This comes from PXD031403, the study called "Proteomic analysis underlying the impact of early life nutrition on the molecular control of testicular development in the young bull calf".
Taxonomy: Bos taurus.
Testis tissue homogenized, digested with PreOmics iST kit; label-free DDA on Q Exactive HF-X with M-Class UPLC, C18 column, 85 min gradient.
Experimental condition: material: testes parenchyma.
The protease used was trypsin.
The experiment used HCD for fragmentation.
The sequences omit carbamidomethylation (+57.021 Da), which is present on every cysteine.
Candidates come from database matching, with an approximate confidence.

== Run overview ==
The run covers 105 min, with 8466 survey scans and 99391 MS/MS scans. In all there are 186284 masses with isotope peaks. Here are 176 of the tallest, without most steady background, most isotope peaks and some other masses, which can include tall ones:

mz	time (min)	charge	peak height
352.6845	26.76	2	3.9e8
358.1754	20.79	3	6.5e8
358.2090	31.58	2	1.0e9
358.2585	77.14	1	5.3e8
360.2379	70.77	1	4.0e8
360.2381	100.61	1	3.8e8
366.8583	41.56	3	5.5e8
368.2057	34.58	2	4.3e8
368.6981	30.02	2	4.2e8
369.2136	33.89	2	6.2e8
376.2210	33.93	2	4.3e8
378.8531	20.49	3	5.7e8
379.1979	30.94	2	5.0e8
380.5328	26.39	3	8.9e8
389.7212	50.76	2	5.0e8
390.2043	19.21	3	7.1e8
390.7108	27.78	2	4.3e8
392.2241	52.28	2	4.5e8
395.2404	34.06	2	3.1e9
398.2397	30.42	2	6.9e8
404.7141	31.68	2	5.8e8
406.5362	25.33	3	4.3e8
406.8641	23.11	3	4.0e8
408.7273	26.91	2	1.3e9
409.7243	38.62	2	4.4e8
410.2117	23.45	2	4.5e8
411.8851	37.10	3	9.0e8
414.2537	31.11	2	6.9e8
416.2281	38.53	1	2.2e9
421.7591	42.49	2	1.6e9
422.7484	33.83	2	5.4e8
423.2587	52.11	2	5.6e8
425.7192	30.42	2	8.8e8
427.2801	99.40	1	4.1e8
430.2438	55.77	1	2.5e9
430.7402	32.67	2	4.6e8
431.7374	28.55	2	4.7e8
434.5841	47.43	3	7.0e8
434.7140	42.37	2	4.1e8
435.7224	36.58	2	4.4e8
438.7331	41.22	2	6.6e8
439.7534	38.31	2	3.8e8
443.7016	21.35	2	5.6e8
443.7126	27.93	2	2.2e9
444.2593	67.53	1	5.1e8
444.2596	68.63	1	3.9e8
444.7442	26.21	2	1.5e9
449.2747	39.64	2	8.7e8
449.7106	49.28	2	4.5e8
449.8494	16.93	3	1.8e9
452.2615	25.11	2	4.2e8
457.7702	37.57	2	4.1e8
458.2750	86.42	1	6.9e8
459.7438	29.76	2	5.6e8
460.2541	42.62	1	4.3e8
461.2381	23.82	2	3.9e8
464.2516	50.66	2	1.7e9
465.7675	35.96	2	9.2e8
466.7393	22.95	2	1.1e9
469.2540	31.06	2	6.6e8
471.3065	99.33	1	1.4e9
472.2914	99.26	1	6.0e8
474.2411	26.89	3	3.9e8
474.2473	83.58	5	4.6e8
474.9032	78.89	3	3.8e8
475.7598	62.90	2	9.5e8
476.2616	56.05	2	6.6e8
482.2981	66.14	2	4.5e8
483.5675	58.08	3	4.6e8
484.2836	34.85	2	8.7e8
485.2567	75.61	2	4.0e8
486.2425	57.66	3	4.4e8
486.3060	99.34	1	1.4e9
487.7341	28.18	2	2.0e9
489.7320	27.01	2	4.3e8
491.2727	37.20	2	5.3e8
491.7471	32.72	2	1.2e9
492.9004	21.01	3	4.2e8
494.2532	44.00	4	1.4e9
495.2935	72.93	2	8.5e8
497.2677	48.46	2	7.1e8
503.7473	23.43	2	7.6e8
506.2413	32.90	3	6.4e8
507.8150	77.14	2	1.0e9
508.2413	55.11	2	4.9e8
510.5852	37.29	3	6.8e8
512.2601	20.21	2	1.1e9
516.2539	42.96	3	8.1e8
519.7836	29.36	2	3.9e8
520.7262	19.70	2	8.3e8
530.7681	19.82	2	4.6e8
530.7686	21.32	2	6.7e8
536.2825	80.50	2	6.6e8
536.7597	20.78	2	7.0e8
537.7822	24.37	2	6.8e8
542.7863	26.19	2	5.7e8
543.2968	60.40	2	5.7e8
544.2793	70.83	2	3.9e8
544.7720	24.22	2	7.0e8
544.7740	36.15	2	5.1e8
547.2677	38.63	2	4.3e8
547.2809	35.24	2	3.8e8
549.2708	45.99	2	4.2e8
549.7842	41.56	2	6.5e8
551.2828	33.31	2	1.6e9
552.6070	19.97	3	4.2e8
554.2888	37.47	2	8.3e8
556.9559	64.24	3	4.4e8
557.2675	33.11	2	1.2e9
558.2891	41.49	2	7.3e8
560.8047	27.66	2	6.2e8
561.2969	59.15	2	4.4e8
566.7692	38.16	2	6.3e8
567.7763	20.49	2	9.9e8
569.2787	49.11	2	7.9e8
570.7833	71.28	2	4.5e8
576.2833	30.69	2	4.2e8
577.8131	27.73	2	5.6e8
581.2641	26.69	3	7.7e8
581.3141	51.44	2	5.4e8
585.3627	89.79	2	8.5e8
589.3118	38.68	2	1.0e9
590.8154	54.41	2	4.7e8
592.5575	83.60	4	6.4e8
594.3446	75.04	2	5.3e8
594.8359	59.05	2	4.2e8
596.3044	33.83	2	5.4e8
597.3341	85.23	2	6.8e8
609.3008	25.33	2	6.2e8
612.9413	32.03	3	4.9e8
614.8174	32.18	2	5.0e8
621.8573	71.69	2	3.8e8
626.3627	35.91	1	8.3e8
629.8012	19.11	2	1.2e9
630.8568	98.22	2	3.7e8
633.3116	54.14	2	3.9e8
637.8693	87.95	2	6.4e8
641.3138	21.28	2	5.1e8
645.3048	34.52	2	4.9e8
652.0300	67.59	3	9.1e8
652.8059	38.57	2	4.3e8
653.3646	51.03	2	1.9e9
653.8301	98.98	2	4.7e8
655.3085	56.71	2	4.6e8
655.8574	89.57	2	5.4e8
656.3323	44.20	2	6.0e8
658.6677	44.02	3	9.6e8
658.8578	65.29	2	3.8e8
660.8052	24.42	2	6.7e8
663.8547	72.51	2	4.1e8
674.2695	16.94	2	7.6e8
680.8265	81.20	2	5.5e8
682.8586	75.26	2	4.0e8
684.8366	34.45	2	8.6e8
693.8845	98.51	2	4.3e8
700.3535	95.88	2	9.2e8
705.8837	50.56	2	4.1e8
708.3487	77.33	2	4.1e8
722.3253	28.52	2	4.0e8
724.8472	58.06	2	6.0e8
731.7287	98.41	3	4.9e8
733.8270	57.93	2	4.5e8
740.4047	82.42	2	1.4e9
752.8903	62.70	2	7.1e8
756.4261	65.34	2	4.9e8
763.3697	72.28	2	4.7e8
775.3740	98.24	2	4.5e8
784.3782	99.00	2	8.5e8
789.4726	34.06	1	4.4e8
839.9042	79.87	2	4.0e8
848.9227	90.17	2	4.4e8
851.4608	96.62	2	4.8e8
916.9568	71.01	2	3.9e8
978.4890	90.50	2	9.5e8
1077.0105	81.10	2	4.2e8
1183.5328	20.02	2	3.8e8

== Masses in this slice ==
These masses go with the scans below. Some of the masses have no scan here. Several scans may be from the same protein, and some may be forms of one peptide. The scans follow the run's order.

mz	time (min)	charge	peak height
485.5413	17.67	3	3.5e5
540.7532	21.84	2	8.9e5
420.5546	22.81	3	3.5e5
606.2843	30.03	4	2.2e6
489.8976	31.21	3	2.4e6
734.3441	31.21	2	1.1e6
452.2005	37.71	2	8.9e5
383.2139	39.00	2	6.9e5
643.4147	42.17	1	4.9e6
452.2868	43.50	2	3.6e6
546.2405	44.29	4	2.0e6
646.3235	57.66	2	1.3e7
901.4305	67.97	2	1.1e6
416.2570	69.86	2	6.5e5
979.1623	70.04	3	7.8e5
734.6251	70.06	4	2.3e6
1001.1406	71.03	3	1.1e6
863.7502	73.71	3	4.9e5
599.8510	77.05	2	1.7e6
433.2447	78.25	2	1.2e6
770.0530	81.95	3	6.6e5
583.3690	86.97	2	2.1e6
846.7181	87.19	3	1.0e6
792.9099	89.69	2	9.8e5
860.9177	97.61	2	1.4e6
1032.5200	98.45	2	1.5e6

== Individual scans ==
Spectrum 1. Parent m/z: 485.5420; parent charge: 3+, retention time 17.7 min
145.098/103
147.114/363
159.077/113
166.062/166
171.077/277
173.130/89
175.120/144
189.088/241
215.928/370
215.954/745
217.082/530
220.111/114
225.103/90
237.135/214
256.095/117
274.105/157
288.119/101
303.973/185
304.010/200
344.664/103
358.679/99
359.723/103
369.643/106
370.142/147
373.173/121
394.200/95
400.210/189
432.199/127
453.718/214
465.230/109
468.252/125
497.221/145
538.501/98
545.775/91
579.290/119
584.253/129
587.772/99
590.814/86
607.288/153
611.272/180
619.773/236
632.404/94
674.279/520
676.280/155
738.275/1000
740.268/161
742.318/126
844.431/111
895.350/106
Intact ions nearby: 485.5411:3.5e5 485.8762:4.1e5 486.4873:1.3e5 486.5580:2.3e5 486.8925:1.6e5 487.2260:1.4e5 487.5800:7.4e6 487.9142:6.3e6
Ions assigned: -
Best hit: unidentified

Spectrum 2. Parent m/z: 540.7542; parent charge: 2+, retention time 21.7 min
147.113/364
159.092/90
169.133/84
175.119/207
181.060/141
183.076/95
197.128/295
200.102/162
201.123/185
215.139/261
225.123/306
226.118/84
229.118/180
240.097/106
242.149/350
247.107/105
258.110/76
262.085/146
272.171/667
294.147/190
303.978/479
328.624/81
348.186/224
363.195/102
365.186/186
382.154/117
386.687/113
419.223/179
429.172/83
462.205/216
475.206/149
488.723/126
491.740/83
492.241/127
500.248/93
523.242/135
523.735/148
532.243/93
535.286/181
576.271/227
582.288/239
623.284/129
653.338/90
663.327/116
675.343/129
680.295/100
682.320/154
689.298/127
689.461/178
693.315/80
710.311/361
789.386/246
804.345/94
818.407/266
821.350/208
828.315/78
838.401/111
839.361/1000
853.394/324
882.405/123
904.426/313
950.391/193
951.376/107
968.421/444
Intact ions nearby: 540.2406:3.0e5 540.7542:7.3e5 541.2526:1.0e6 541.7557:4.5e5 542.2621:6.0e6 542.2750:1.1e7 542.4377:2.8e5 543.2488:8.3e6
Ions assigned:
| m/z | ion |
|---|---|
| 175.119 | y1 +R |
| 363.195 | y3 +TS |
| 492.241 | y4 +E |
| 623.284 | y5 +M |
| 710.311 | y6 +S |
| 839.361 | y7 +E |
| 242.149 | b2 +LQ |
| 475.206 | y4-NH3 |
| 821.350 | y7-H2O |
| 950.391 | y8-NH3 |
| 225.123 | b2-NH3 |
| 532.243 | precursor-NH3++ |
Best hit: LQESMETSR
Estimated probability: 99%
Not ruled out: none close

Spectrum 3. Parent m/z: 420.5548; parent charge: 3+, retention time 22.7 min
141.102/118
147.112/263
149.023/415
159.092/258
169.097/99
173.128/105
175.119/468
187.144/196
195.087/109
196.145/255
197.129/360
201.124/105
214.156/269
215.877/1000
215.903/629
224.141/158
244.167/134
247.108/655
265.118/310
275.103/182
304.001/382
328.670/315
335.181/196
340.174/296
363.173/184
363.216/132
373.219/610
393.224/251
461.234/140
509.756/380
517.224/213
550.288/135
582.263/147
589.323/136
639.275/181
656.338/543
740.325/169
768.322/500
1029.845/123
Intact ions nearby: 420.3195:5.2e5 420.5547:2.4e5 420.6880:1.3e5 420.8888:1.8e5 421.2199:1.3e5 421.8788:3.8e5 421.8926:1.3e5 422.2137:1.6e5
Ions assigned:
| m/z | ion |
|---|---|
| 175.119 | y1 +R |
| 373.219 | y3 +PT |
| 656.338 | y6 +PAD |
| 328.670 | y6++ |
| 461.234 | y9++ +AGH |
| 509.756 | y10++ +P |
| 340.174 | y10+++ |
| 224.141 | b2-H2O |
| 214.156 | a2 |
Best hit: QLPAGHPADPTR
Estimated probability: 90%
Not ruled out: none close

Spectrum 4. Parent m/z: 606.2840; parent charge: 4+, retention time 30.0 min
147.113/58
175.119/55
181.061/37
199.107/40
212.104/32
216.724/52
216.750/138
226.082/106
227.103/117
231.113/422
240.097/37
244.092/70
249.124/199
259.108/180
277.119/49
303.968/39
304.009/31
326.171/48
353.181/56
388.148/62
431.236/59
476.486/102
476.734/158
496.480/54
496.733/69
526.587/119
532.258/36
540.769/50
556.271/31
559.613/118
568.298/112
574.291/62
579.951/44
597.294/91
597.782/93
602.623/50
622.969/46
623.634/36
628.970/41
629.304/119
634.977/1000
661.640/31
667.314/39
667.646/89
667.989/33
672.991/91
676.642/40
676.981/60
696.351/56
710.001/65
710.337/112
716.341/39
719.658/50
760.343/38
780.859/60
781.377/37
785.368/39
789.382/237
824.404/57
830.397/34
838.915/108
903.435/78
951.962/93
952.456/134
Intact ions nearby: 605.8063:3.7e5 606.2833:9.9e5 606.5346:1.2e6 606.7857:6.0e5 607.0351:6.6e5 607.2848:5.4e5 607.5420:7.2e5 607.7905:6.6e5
Ions assigned:
| m/z | ion |
|---|---|
| 175.119 | y1 +R |
| 431.236 | y3 +QQ |
| 568.298 | y4 +H |
| 696.351 | y5 +Q |
| 824.404 | y6 +Q |
| 476.734 | y7++ +Q |
| 540.769 | y8++ +Q |
| 789.382 | y12++ |
| 526.587 | y12+++ |
| 838.915 | y13++ +V |
| 559.613 | y13+++ |
| 903.435 | y14++ +E |
| 602.623 | y14+++ |
| 951.962 | y15++ +P |
| 634.977 | y15+++ |
| 672.991 | y16+++ +N |
| 277.119 | b2 +EF |
| 532.258 | y8-NH3++ |
| 780.859 | y12-NH3++ |
| 830.397 | y13-NH3++ |
| 259.108 | b2-H2O |
| 388.148 | b3-H2O |
| 249.124 | a2 |
| 199.107 | internal-PE-CO |
| 212.104 | internal-NP |
| 226.082 | internal-EN-H2O |
| 227.103 | internal-PE |
| 244.092 | internal-EN |
| 326.171 | internal-PEV |
| 952.456 | y15++ isotope |
Best hit: EFENPEVPREDQQQQHQQR
Estimated probability: 99%
Not ruled out: none close

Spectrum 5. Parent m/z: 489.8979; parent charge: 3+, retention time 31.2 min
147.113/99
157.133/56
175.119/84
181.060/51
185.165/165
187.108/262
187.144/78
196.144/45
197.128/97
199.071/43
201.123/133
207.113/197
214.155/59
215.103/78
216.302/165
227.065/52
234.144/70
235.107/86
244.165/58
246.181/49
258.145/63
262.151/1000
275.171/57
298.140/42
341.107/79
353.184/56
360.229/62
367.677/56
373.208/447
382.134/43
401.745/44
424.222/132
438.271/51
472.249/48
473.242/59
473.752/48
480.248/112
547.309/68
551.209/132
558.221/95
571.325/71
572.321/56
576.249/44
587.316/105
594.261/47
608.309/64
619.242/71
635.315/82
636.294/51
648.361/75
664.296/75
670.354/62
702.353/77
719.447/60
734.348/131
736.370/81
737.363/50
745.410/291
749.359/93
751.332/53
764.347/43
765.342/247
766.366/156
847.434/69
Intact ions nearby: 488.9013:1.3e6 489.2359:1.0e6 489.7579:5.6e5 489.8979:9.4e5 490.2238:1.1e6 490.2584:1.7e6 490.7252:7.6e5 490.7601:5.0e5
Ions assigned:
| m/z | ion |
|---|---|
| 147.113 | y1 +K |
| 587.316 | y5 |
| 367.677 | y6++ +M(ox) |
| 847.434 | y7 +I |
| 424.222 | y7++ |
| 473.752 | y8++ +V |
| 734.348 | b6 |
| 670.354 | y6-CH4SO |
| 227.065 | b2-H2O |
| 341.107 | b3-H2O |
Best hit: EDNYVIM(ox)TTTHK
Estimated probability: 90%
Not ruled out: none close

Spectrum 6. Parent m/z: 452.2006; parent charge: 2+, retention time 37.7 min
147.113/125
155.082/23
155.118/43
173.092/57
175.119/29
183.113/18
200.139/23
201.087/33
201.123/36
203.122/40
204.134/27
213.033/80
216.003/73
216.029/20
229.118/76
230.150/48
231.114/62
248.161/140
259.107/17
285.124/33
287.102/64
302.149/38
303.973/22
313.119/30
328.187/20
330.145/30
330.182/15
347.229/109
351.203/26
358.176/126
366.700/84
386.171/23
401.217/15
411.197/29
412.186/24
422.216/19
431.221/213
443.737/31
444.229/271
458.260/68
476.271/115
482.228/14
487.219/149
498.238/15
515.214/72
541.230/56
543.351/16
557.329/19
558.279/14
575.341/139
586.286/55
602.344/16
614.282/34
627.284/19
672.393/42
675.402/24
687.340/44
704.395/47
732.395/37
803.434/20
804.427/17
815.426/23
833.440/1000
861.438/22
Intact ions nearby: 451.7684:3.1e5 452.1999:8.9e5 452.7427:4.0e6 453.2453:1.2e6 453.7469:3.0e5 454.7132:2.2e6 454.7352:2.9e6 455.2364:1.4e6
Ions assigned:
| m/z | ion |
|---|---|
| 147.113 | y1 +K |
| 204.134 | y2 +G |
| 351.203 | y3 +F |
| 498.238 | y4 +M(ox) |
| 627.284 | y5 +E |
| 259.107 | b2-H2O |
Best hit: EFEM(ox)FGK
Estimated probability: 90%
Not ruled out: none close

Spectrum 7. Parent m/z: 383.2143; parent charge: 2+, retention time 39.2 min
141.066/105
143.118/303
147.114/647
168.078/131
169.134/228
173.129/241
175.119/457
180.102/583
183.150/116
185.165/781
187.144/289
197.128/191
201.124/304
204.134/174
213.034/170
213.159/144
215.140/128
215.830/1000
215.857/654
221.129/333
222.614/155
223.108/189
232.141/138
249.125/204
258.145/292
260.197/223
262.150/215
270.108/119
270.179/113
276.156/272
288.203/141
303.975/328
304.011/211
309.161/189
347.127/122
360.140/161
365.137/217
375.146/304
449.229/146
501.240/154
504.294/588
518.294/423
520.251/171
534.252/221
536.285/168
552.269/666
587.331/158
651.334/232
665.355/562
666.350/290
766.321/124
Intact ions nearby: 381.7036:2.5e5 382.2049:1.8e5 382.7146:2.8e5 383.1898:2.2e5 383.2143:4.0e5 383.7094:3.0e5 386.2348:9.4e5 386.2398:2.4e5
Ions assigned: -
Best hit: no reliable match

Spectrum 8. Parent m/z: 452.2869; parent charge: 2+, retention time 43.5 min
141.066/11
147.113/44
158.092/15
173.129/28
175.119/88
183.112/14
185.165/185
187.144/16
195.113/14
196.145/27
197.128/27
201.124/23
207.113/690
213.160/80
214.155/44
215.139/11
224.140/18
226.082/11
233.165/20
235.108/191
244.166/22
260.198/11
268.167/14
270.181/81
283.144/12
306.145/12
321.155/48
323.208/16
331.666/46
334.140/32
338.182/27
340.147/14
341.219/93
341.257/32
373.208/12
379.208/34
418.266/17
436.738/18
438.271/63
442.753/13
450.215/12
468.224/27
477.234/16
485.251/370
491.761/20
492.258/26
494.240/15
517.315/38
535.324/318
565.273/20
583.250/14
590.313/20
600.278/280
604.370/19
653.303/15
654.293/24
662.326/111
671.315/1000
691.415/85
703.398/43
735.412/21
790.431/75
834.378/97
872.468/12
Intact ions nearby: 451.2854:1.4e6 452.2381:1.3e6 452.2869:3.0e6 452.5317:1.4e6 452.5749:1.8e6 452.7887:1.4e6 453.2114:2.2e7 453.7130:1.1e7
Ions assigned:
| m/z | ion |
|---|---|
| 147.113 | y1 +K |
| 244.166 | y2 +P |
| 341.219 | y3 +P |
| 438.271 | y4 +P |
| 535.324 | y5 +P |
| 268.167 | y5++ |
| 691.415 | y7 +GV |
| 213.160 | b2 +LV |
| 270.181 | b3 +G |
| 323.208 | y3-H2O |
| 185.165 | a2 |
Best hit: LVGVPPPPK
Estimated probability: 99%
Not ruled out: none close
Likely co-fragmented peptide: AYADFYR (2+, m/z 453.21): y1 175.119, b2 235.108, b3 306.145, y2 338.182, y3 485.251, y4 600.278, y5 671.315, y6 834.378

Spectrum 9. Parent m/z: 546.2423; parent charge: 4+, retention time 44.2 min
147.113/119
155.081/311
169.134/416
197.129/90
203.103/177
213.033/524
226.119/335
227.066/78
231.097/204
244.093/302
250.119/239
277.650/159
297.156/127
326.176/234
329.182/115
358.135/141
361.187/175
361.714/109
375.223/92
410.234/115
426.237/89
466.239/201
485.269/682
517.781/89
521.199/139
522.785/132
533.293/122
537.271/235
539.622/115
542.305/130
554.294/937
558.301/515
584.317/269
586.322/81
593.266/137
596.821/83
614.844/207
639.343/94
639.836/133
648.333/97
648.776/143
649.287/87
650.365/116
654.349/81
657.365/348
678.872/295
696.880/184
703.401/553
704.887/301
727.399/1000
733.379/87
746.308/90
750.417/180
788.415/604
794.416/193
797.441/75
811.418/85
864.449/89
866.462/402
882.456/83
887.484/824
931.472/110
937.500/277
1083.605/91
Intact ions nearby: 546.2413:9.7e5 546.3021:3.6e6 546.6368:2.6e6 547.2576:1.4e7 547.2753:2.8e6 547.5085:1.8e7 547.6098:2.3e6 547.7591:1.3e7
Ions assigned:
| m/z | ion |
|---|---|
| 593.266 | y10++ |
| 648.776 | y11-NH3++ |
Best hit: YGDGEFTVQSTTGHCVHMR
Estimated probability: 60%
Not ruled out: none close
Likely co-fragmented peptide: GPAYGLSAEVK (2+, m/z 546.29): y1 147.113, b2 155.081, b3 226.119, y3 375.223, y5 533.293, y7 703.401, y8 866.462, y9 937.500

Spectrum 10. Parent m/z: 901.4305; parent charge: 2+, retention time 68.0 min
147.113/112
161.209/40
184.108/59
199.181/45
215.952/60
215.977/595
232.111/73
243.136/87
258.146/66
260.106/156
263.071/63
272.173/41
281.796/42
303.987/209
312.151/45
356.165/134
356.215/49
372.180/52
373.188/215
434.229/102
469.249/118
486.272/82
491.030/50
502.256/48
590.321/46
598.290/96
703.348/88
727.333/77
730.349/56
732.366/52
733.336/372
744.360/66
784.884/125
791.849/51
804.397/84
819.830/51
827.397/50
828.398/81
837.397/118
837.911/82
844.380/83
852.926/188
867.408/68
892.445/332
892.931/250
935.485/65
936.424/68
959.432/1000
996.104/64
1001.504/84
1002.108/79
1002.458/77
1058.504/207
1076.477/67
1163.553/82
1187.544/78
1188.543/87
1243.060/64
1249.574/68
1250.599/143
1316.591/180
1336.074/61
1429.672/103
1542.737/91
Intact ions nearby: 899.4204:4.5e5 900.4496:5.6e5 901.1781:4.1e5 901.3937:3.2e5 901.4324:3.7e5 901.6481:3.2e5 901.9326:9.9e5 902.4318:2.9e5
Ions assigned:
| m/z | ion |
|---|---|
| 147.113 | y1 +K |
| 434.229 | y4 +ASE |
| 733.336 | y7 +PSD |
| 959.432 | y9 +PE |
| 1058.504 | y10 +V |
| 1187.544 | y11 +E |
| 1316.591 | y12 +E |
| 1429.672 | y13 +L |
| 1542.737 | y14 +L |
| 837.397 | y15++ +M |
| 260.106 | b2 +QM |
| 373.188 | b3 +L |
| 486.272 | b4 +L |
| 744.360 | b6 +EE |
| 258.146 | y2-H2O |
| 844.380 | y8-H2O |
| 828.398 | y15-H2O++ |
| 356.165 | b3-NH3 |
| 469.249 | b4-NH3 |
| 598.290 | b5-NH3 |
| 727.333 | b6-NH3 |
| 232.111 | a2 |
| 892.931 | precursor-NH3++ |
| 243.136 | internal-LE |
| 356.215 | internal-LLE |
| 1188.543 | y11 isotope |
Best hit: QMLLEEVPEPSDASEK
Estimated probability: 99%
Not ruled out: none close

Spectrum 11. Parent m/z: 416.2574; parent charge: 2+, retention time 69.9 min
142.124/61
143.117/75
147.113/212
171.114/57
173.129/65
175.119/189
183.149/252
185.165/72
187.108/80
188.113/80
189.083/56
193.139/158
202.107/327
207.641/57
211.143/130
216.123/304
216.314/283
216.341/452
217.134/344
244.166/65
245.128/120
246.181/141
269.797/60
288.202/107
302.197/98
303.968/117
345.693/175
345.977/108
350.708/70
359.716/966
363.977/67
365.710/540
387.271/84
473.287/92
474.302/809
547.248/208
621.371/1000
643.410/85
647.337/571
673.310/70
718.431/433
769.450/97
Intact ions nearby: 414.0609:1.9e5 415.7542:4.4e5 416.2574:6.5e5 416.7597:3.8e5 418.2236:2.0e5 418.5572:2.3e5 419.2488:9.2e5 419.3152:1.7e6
Ions assigned:
| m/z | ion |
|---|---|
| 175.119 | y1 +R |
| 288.202 | y2 +I |
| 387.271 | y3 +V |
| 474.302 | y4 +S |
| 621.371 | y5 +F |
| 718.431 | y6 +P |
| 359.716 | y6++ |
| 211.143 | b2 +LP |
| 350.708 | y6-H2O++ |
| 183.149 | a2 |
| 187.108 | internal-SV |
| 217.134 | internal-PF-CO |
| 245.128 | internal-PF |
Best hit: LPFSVIR
Estimated probability: 99%
Not ruled out: none close

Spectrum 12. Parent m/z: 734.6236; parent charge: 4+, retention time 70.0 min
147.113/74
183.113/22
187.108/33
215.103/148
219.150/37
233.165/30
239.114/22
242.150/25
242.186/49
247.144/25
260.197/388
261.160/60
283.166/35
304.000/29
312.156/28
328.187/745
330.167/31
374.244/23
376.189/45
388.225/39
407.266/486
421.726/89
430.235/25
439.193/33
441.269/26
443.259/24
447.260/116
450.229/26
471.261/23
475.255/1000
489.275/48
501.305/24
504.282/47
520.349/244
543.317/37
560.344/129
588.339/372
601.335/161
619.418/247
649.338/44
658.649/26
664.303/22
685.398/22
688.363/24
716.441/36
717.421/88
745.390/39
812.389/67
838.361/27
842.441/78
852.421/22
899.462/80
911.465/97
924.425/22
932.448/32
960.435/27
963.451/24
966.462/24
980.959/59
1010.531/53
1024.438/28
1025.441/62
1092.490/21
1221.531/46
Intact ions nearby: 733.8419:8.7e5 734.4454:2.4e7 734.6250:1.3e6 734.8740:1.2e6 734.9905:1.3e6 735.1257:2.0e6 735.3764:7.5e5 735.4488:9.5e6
Ions assigned:
| m/z | ion |
|---|---|
| 147.113 | y1 +K |
| 504.282 | y4 +PPY |
| 601.335 | y5 +P |
| 688.363 | y6 +S |
| 745.390 | y7 +G |
| 842.441 | y8 +P |
| 421.726 | y8++ |
| 899.462 | y9 +G |
| 450.229 | y9++ |
| 239.114 | b2 +HT |
| 439.193 | b4 +EA |
| 649.338 | b6 +PL |
| 812.389 | b7 +Y |
| 911.465 | b8 +V |
| 1010.531 | b9 +V |
Best hit: HTEAPLYVVDKPVLEESEGPGSPPPYK
Estimated probability: 99%
Not ruled out: none close

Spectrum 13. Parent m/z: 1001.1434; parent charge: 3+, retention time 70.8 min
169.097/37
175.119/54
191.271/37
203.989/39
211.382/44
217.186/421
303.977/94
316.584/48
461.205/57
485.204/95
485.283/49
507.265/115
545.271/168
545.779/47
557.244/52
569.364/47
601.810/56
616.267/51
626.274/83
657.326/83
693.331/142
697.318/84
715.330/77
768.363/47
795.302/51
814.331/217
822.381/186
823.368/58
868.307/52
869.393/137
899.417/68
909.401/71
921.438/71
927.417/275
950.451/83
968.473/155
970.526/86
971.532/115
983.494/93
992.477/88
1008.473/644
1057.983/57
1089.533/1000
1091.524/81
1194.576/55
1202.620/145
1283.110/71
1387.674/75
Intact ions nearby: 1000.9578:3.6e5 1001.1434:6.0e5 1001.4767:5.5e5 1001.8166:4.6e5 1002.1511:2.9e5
Ions assigned:
| m/z | ion |
|---|---|
| 175.119 | y1 +R |
| 507.265 | y5 |
| 693.331 | y7 +GE |
| 822.381 | y8 +E |
| 921.438 | y9 +V |
| 992.477 | y10 +A |
| 1089.533 | y11 +P |
| 545.271 | y11++ |
| 1202.620 | y12 +L |
| 601.810 | y12++ |
| 1387.674 | y14 +GQ |
| 1008.473 | y22++ |
| 616.267 | b7 |
| 715.330 | b8 +V |
| 657.326 | y13-NH3++ |
| 697.318 | b8-H2O |
| 768.363 | b9-H2O |
| 869.393 | b10-H2O |
| 968.473 | b11-H2O |
| 169.097 | internal-PA |
Best hit: AEAEGASVATVPGSGADGSGQLPAVEGEGFGAR
Estimated probability: 90%
Not ruled out: none close

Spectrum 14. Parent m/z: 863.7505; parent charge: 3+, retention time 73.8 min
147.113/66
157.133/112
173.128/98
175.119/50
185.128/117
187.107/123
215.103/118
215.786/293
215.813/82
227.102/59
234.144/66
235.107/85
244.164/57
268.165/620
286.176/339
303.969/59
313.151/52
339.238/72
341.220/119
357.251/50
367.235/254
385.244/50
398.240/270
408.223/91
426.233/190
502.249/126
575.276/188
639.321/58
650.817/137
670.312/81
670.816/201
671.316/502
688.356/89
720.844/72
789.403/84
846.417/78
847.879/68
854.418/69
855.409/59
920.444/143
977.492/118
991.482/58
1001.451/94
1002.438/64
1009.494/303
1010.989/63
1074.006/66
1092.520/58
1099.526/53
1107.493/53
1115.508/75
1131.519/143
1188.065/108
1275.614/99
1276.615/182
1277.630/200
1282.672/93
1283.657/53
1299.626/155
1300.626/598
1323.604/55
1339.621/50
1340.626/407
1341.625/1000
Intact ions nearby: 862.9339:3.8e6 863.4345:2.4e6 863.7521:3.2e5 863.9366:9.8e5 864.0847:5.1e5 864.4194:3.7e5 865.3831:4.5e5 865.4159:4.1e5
Ions assigned:
| m/z | ion |
|---|---|
| 175.119 | y1 +R |
| 1339.621 | y11 |
| 670.312 | y11++ |
| 847.879 | y14++ +EEP |
| 1009.494 | y17++ +PIL |
| 1074.006 | y18++ +E |
| 1131.519 | y19++ +D |
| 1188.065 | y20++ +I |
| 215.103 | b2 +DV |
| 575.276 | y5-CH4SO |
| 1275.614 | y11-CH4SO |
| 977.492 | y17-CH4SO++ |
| 1099.526 | y19-CH4SO++ |
| 187.107 | a2 |
Best hit: DVIDEPILEEPSRLQESM(ox)ETSR
Estimated probability: 90%
Not ruled out: none close

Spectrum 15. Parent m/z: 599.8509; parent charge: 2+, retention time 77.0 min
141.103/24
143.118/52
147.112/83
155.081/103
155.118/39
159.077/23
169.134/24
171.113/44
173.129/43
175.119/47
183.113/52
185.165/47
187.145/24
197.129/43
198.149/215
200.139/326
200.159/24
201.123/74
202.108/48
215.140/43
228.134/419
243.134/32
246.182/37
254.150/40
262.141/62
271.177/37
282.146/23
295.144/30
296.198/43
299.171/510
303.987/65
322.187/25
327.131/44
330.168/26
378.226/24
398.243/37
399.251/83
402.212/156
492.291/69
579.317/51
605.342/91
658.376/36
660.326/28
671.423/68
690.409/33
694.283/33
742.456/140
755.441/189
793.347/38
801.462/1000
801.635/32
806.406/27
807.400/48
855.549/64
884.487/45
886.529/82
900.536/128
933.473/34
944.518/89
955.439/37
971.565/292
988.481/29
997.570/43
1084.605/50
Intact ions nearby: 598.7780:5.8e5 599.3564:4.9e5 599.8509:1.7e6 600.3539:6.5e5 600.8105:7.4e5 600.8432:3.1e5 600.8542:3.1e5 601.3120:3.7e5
Ions assigned:
| m/z | ion |
|---|---|
| 175.119 | y1 +R |
| 605.342 | y5 |
| 801.462 | y7 +PV |
| 900.536 | y8 +V |
| 971.565 | y9 +A |
| 228.134 | b2 +NI |
| 299.171 | b3 +A |
| 398.243 | b4 +V |
| 282.146 | b3-NH3 |
| 200.139 | a2 |
| 271.177 | a3 |
| 143.118 | internal-AV-CO |
| 169.134 | internal-VP-CO |
| 171.113 | internal-AV |
| 197.129 | internal-VP |
| 296.198 | internal-VPV |
Best hit: NIAVPVPIYGR
Estimated probability: 98%
Not ruled out: none close

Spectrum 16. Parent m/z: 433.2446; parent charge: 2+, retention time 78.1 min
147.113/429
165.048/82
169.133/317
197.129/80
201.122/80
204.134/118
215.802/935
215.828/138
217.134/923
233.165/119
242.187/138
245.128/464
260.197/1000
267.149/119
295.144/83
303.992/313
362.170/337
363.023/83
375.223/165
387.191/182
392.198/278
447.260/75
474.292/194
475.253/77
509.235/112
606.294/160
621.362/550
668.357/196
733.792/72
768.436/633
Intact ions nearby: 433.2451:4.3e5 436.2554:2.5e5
Ions assigned:
| m/z | ion |
|---|---|
| 147.113 | y1 +K |
| 260.197 | y2 +L |
| 375.223 | y3 +D |
| 474.292 | y4 +V |
| 621.362 | y5 +F |
| 768.436 | y6 +F |
| 245.128 | b2 +PF |
| 392.198 | b3 +F |
| 606.294 | b5 +VD |
| 242.187 | y2-H2O |
| 217.134 | a2 |
| 267.149 | internal-FF-CO |
| 295.144 | internal-FF |
| 362.170 | internal-FVD |
| 475.253 | internal-FVDL |
Best hit: PFFVDLK
Estimated probability: 99%
Not ruled out: none close

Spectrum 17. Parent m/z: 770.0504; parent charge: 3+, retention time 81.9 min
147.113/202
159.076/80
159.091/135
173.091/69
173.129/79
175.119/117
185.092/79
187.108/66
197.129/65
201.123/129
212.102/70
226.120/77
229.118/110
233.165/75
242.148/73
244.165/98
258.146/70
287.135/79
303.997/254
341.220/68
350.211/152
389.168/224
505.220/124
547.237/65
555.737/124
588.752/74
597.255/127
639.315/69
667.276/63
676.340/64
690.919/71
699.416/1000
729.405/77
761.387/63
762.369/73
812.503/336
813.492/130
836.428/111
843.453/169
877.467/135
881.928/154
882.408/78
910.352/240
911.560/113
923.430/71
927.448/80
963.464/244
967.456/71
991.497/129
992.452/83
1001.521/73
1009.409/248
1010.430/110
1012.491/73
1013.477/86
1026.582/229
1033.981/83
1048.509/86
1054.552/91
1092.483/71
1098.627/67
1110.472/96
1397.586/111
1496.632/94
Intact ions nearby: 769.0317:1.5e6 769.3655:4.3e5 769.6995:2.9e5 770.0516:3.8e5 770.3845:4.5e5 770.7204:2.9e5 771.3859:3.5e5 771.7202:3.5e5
Ions assigned:
| m/z | ion |
|---|---|
| 175.119 | y1 +R |
| 699.416 | y6 |
| 350.211 | y6++ |
| 812.503 | y7 +I |
| 911.560 | y8 +V |
| 1026.582 | y9 +D |
| 212.102 | b4++ |
| 667.276 | b6 +ED |
| 910.352 | b8 +EN |
| 1009.409 | b9 +V |
| 505.220 | b9++ |
| 1110.472 | b10 +T |
| 555.737 | b10++ |
| 1397.586 | b13 +TAD |
| 1496.632 | b14 +V |
| 963.464 | y18-NH3++ |
| 597.255 | b11-H2O++ |
| 173.091 | internal-TA |
| 173.129 | internal-VT-CO |
| 185.092 | internal-PS |
| 201.123 | internal-VT |
| 229.118 | internal-LD |
| 341.220 | internal-NLL |
| 389.168 | internal-TTAD |
Best hit: HLDGEDENVTTADVIPSNLLR
Estimated probability: 99%
Not ruled out: none close

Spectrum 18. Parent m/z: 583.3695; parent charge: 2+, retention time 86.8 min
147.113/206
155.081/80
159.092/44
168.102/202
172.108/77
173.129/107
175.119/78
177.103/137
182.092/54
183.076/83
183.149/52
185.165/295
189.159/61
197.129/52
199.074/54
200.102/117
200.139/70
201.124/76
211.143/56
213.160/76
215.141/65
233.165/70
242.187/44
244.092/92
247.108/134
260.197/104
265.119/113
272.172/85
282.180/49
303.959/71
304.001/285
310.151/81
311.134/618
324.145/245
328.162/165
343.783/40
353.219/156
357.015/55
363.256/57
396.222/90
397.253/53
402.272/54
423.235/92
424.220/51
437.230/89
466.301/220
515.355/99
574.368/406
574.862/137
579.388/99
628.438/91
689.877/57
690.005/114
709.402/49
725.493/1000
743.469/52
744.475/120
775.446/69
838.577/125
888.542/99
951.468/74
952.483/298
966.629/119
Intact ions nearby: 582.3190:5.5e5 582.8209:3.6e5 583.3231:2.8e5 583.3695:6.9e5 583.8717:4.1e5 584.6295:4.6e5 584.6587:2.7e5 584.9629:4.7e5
Ions assigned:
| m/z | ion |
|---|---|
| 147.113 | y1 +K |
| 260.197 | y2 +I |
| 515.355 | y5 +AAI |
| 628.438 | y6 +L |
| 725.493 | y7 +P |
| 838.577 | y8 +I |
| 966.629 | y9 +Q |
| 200.102 | b2 +QA |
| 328.162 | b3 +Q |
| 242.187 | y2-H2O |
| 182.092 | b2-H2O |
| 183.076 | b2-NH3 |
| 310.151 | b3-H2O |
| 311.134 | b3-NH3 |
| 423.235 | b4-H2O |
| 424.220 | b4-NH3 |
| 775.446 | b8-H2O |
| 172.108 | a2 |
| 574.368 | precursor-H2O++ |
| 574.862 | precursor-NH3++ |
| 183.149 | internal-IP-CO |
| 211.143 | internal-IP |
| 282.180 | internal-PLA |
| 353.219 | internal-PLAA |
| 466.301 | internal-PLAAI |
| 579.388 | internal-PLAAII |
Best hit: QAQIPLAAIIK
Estimated probability: 99%
Not ruled out: none close

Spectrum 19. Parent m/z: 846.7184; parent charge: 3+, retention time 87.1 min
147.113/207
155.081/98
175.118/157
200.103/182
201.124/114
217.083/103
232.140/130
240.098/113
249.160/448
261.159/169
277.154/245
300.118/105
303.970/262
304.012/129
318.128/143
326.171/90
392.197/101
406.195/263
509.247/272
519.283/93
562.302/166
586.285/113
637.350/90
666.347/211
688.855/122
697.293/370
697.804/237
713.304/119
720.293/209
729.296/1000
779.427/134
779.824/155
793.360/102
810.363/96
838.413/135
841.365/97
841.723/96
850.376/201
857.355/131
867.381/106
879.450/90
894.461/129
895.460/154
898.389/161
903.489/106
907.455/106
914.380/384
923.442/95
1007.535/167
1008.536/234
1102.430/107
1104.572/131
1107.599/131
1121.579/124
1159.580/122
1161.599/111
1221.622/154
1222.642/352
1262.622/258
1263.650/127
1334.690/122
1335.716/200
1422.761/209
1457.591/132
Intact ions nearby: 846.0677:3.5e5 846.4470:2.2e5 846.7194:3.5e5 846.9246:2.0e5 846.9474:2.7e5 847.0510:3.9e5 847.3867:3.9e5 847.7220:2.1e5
Ions assigned:
| m/z | ion |
|---|---|
| 175.118 | y1 +R |
| 232.140 | y2 +G |
| 509.247 | y5 +GGY |
| 713.304 | y7 +GM(ox) |
| 857.355 | y9 +GS |
| 914.380 | y10 +G |
| 1102.430 | y12 +GM |
| 1457.591 | y17 |
| 729.296 | y17++ |
| 779.824 | y18++ +T |
| 277.154 | b2 +YI |
| 406.195 | b3 +E |
| 519.283 | b4 +L |
| 666.347 | b5 +F |
| 779.427 | b6 +L |
| 793.360 | y9-CH4SO |
| 850.376 | y10-CH4SO |
| 720.293 | y17-H2O++ |
| 1161.599 | b10-NH3 |
| 249.160 | a2 |
Best hit: YIELFLNSTPGGGSGMGGSGM(ox)GGYGR
Estimated probability: 99%
Not ruled out: none close
Likely co-fragmented peptide: AGAASLDVIQEVEYVK (2+, m/z 846.45): y1 147.113, b3 200.103, b7 586.285, y5 637.350, y7 894.461, y8 1007.535

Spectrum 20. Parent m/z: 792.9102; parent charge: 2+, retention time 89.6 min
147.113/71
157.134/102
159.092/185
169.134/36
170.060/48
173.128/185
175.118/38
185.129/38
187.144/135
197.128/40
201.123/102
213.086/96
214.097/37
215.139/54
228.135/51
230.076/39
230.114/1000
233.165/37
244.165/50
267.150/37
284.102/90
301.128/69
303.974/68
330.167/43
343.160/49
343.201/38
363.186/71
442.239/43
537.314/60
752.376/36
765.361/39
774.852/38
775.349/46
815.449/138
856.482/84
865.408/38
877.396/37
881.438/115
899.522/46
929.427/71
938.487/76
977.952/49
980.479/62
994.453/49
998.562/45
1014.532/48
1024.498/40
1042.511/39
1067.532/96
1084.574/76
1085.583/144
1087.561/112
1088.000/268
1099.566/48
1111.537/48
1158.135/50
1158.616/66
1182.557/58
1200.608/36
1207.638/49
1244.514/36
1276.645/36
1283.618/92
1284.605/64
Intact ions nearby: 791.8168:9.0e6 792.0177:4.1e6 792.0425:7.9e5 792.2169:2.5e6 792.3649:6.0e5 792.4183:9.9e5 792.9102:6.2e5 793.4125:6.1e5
Ions assigned:
| m/z | ion |
|---|---|
| 230.114 | y2 +PN |
| 343.201 | y3 +L |
| 929.427 | b9 |
| 1042.511 | b10 +L |
| 213.086 | y2-NH3 |
| 938.487 | y9-H2O |
| 1024.498 | b10-H2O |
| 330.167 | internal-LDT |
Best hit: ILDTADENGLLSLPN
Estimated probability: 65%
Not ruled out: none close

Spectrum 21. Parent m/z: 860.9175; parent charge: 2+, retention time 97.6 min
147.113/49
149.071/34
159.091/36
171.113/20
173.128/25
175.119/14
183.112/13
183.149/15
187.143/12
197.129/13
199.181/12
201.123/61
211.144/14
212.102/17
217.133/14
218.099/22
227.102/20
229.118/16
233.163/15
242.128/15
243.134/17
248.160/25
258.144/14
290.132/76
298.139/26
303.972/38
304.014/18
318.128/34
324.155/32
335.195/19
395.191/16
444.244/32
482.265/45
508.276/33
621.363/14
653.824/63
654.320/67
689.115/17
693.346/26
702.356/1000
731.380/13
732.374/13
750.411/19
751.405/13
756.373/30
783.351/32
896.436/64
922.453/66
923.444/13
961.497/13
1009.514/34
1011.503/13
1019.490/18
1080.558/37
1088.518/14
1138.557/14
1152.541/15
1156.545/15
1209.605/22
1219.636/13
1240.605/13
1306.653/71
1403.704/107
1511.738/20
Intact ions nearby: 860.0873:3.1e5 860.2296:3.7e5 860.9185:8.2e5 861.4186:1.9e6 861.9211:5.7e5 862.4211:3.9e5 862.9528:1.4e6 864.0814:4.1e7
Ions assigned:
| m/z | ion |
|---|---|
| 147.113 | y1 +K |
| 248.160 | y2 +T |
| 335.195 | y3 +S |
| 482.265 | y4 +F |
| 783.351 | y7 +EGD |
| 896.436 | y8 +L |
| 1009.514 | y9 +I |
| 1080.558 | y10 +A |
| 1209.605 | y11 +E |
| 1306.653 | y12 +P |
| 653.824 | y12++ |
| 1403.704 | y13 +P |
| 702.356 | y13++ |
| 318.128 | b2 +WM |
| 693.346 | y13-H2O++ |
| 290.132 | a2 |
| 227.102 | internal-PE |
| 243.134 | internal-LE |
| 298.139 | internal-PEA |
| 324.155 | internal-PPE |
| 395.191 | internal-PPEA |
| 508.276 | internal-PPEAI |
| 621.363 | internal-PPEAIL |
| 159.091 | W immonium |
| 654.320 | y12++ isotope |
Best hit: WMPPEAILEGDFSTK
Estimated probability: 99%
Not ruled out: none close

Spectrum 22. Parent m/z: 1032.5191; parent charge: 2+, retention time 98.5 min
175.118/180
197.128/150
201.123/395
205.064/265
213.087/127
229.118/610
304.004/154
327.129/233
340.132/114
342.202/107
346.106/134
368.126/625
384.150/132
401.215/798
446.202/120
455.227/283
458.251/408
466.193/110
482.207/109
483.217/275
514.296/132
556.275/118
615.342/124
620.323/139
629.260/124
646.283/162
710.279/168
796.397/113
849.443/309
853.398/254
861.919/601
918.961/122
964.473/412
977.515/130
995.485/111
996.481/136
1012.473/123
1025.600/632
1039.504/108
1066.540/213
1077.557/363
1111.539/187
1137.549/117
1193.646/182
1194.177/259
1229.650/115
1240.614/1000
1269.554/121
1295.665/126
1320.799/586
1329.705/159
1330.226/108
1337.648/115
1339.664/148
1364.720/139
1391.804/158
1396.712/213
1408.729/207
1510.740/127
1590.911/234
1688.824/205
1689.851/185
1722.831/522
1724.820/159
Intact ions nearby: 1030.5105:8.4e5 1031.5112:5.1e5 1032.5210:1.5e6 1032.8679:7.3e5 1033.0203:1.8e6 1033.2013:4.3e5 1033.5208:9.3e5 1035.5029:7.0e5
Ions assigned:
| m/z | ion |
|---|---|
| 175.118 | y1 +R |
| 401.215 | y3 +PE |
| 514.296 | y4 +L |
| 615.342 | y5 +T |
| 849.443 | y7 +SF |
| 964.473 | y8 +D |
| 1077.557 | y9 +I |
| 1240.614 | y10 +Y |
| 1396.712 | y12 +GV |
| 1510.740 | y13 +N |
| 1722.831 | y15 +PD |
| 861.919 | y15++ |
| 229.118 | b2 +DL |
| 342.202 | b3 +L |
| 853.398 | y15-NH3++ |
| 201.123 | a2 |
| 213.087 | internal-PD |
| 327.129 | internal-PDN |
| 384.150 | internal-PDNG |
| 483.217 | internal-PDNGV |
| 646.283 | internal-PDNGVY |
Best hit: DLLPDNGVYIDSFTLPER
Estimated probability: 99%
Not ruled out: none close

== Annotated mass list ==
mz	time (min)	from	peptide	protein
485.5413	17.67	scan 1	unknown	-
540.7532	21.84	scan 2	LQESMETSR	RAD21
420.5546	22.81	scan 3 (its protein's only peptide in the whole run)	QLPAGHPADPTR	TNFAIP3 (rests on one peptide)
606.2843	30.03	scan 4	EFENPEVPREDQQQQHQQR	RAD21
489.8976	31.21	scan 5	EDNYVIM(ox)TTTHK	ERLEC1
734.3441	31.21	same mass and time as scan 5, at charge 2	EDNYVIM(ox)TTTHK	ERLEC1
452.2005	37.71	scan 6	EFEM(ox)FGK	PTK7
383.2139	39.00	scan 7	unknown	-
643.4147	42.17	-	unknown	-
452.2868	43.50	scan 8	LVGVPPPPK	SLC23A2
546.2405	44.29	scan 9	YGDGEFTVQSTTGHCVHMR (uncertain)	HNRNPF, if the peptide is right
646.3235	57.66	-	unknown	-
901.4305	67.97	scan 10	QMLLEEVPEPSDASEK	UQCC4
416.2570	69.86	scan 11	LPFSVIR	Complement C3 (E1B805)
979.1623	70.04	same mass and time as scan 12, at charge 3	HTEAPLYVVDKPVLEESEGPGSPPPYK	PTK7
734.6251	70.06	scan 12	HTEAPLYVVDKPVLEESEGPGSPPPYK	PTK7
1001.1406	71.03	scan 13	AEAEGASVATVPGSGADGSGQLPAVEGEGFGAR	MPHOSPH8
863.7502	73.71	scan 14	DVIDEPILEEPSRLQESM(ox)ETSR	RAD21
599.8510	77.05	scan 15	NIAVPVPIYGR	SLC23A2
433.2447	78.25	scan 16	PFFVDLK	Complement C3 (E1B805)
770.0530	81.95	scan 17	HLDGEDENVTTADVIPSNLLR	MPHOSPH8
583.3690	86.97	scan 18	QAQIPLAAIIK	SEC24D
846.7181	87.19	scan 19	YIELFLNSTPGGGSGMGGSGM(ox)GGYGR	HNRNPH3
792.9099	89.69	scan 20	ILDTADENGLLSLPN (uncertain)	ERLEC1, if the peptide is right
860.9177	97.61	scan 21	WMPPEAILEGDFSTK	PTK7
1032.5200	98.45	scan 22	DLLPDNGVYIDSFTLPER	Complement C3 (E1B805)

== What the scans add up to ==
- Scans 2, 4 and 14: 3 peptides of Double-strand-break repair protein rad21 homolog (RAD21, Q3SWX9). These scans cover residues 419-459 of its 630 residues.
- Scans 6, 12 and 21: 3 peptides of Inactive tyrosine-protein kinase 7 (PTK7, A0AAA9SE56). These scans cover residues 680-706, 852-858 and 978-992 of its 1076 residues.
- Scans 8 and 15: 2 peptides of Solute carrier family 23 (Nucleobase transporters), member 2 (SLC23A2, Q3SZN9). These scans cover residues 243-253 and 358-366 of its 461 residues.
- Scans 11, 16 and 22: 3 peptides of Complement C3 (LOC528040, E1B805). These scans cover residues 186-203 and 831-844 of its 1662 residues.
- Scans 13 and 17: 2 peptides of M-phase phosphoprotein 8 (MPHOSPH8, A0AAA9SNL2). These scans cover residues 6-38 and 547-567 of its 856 residues.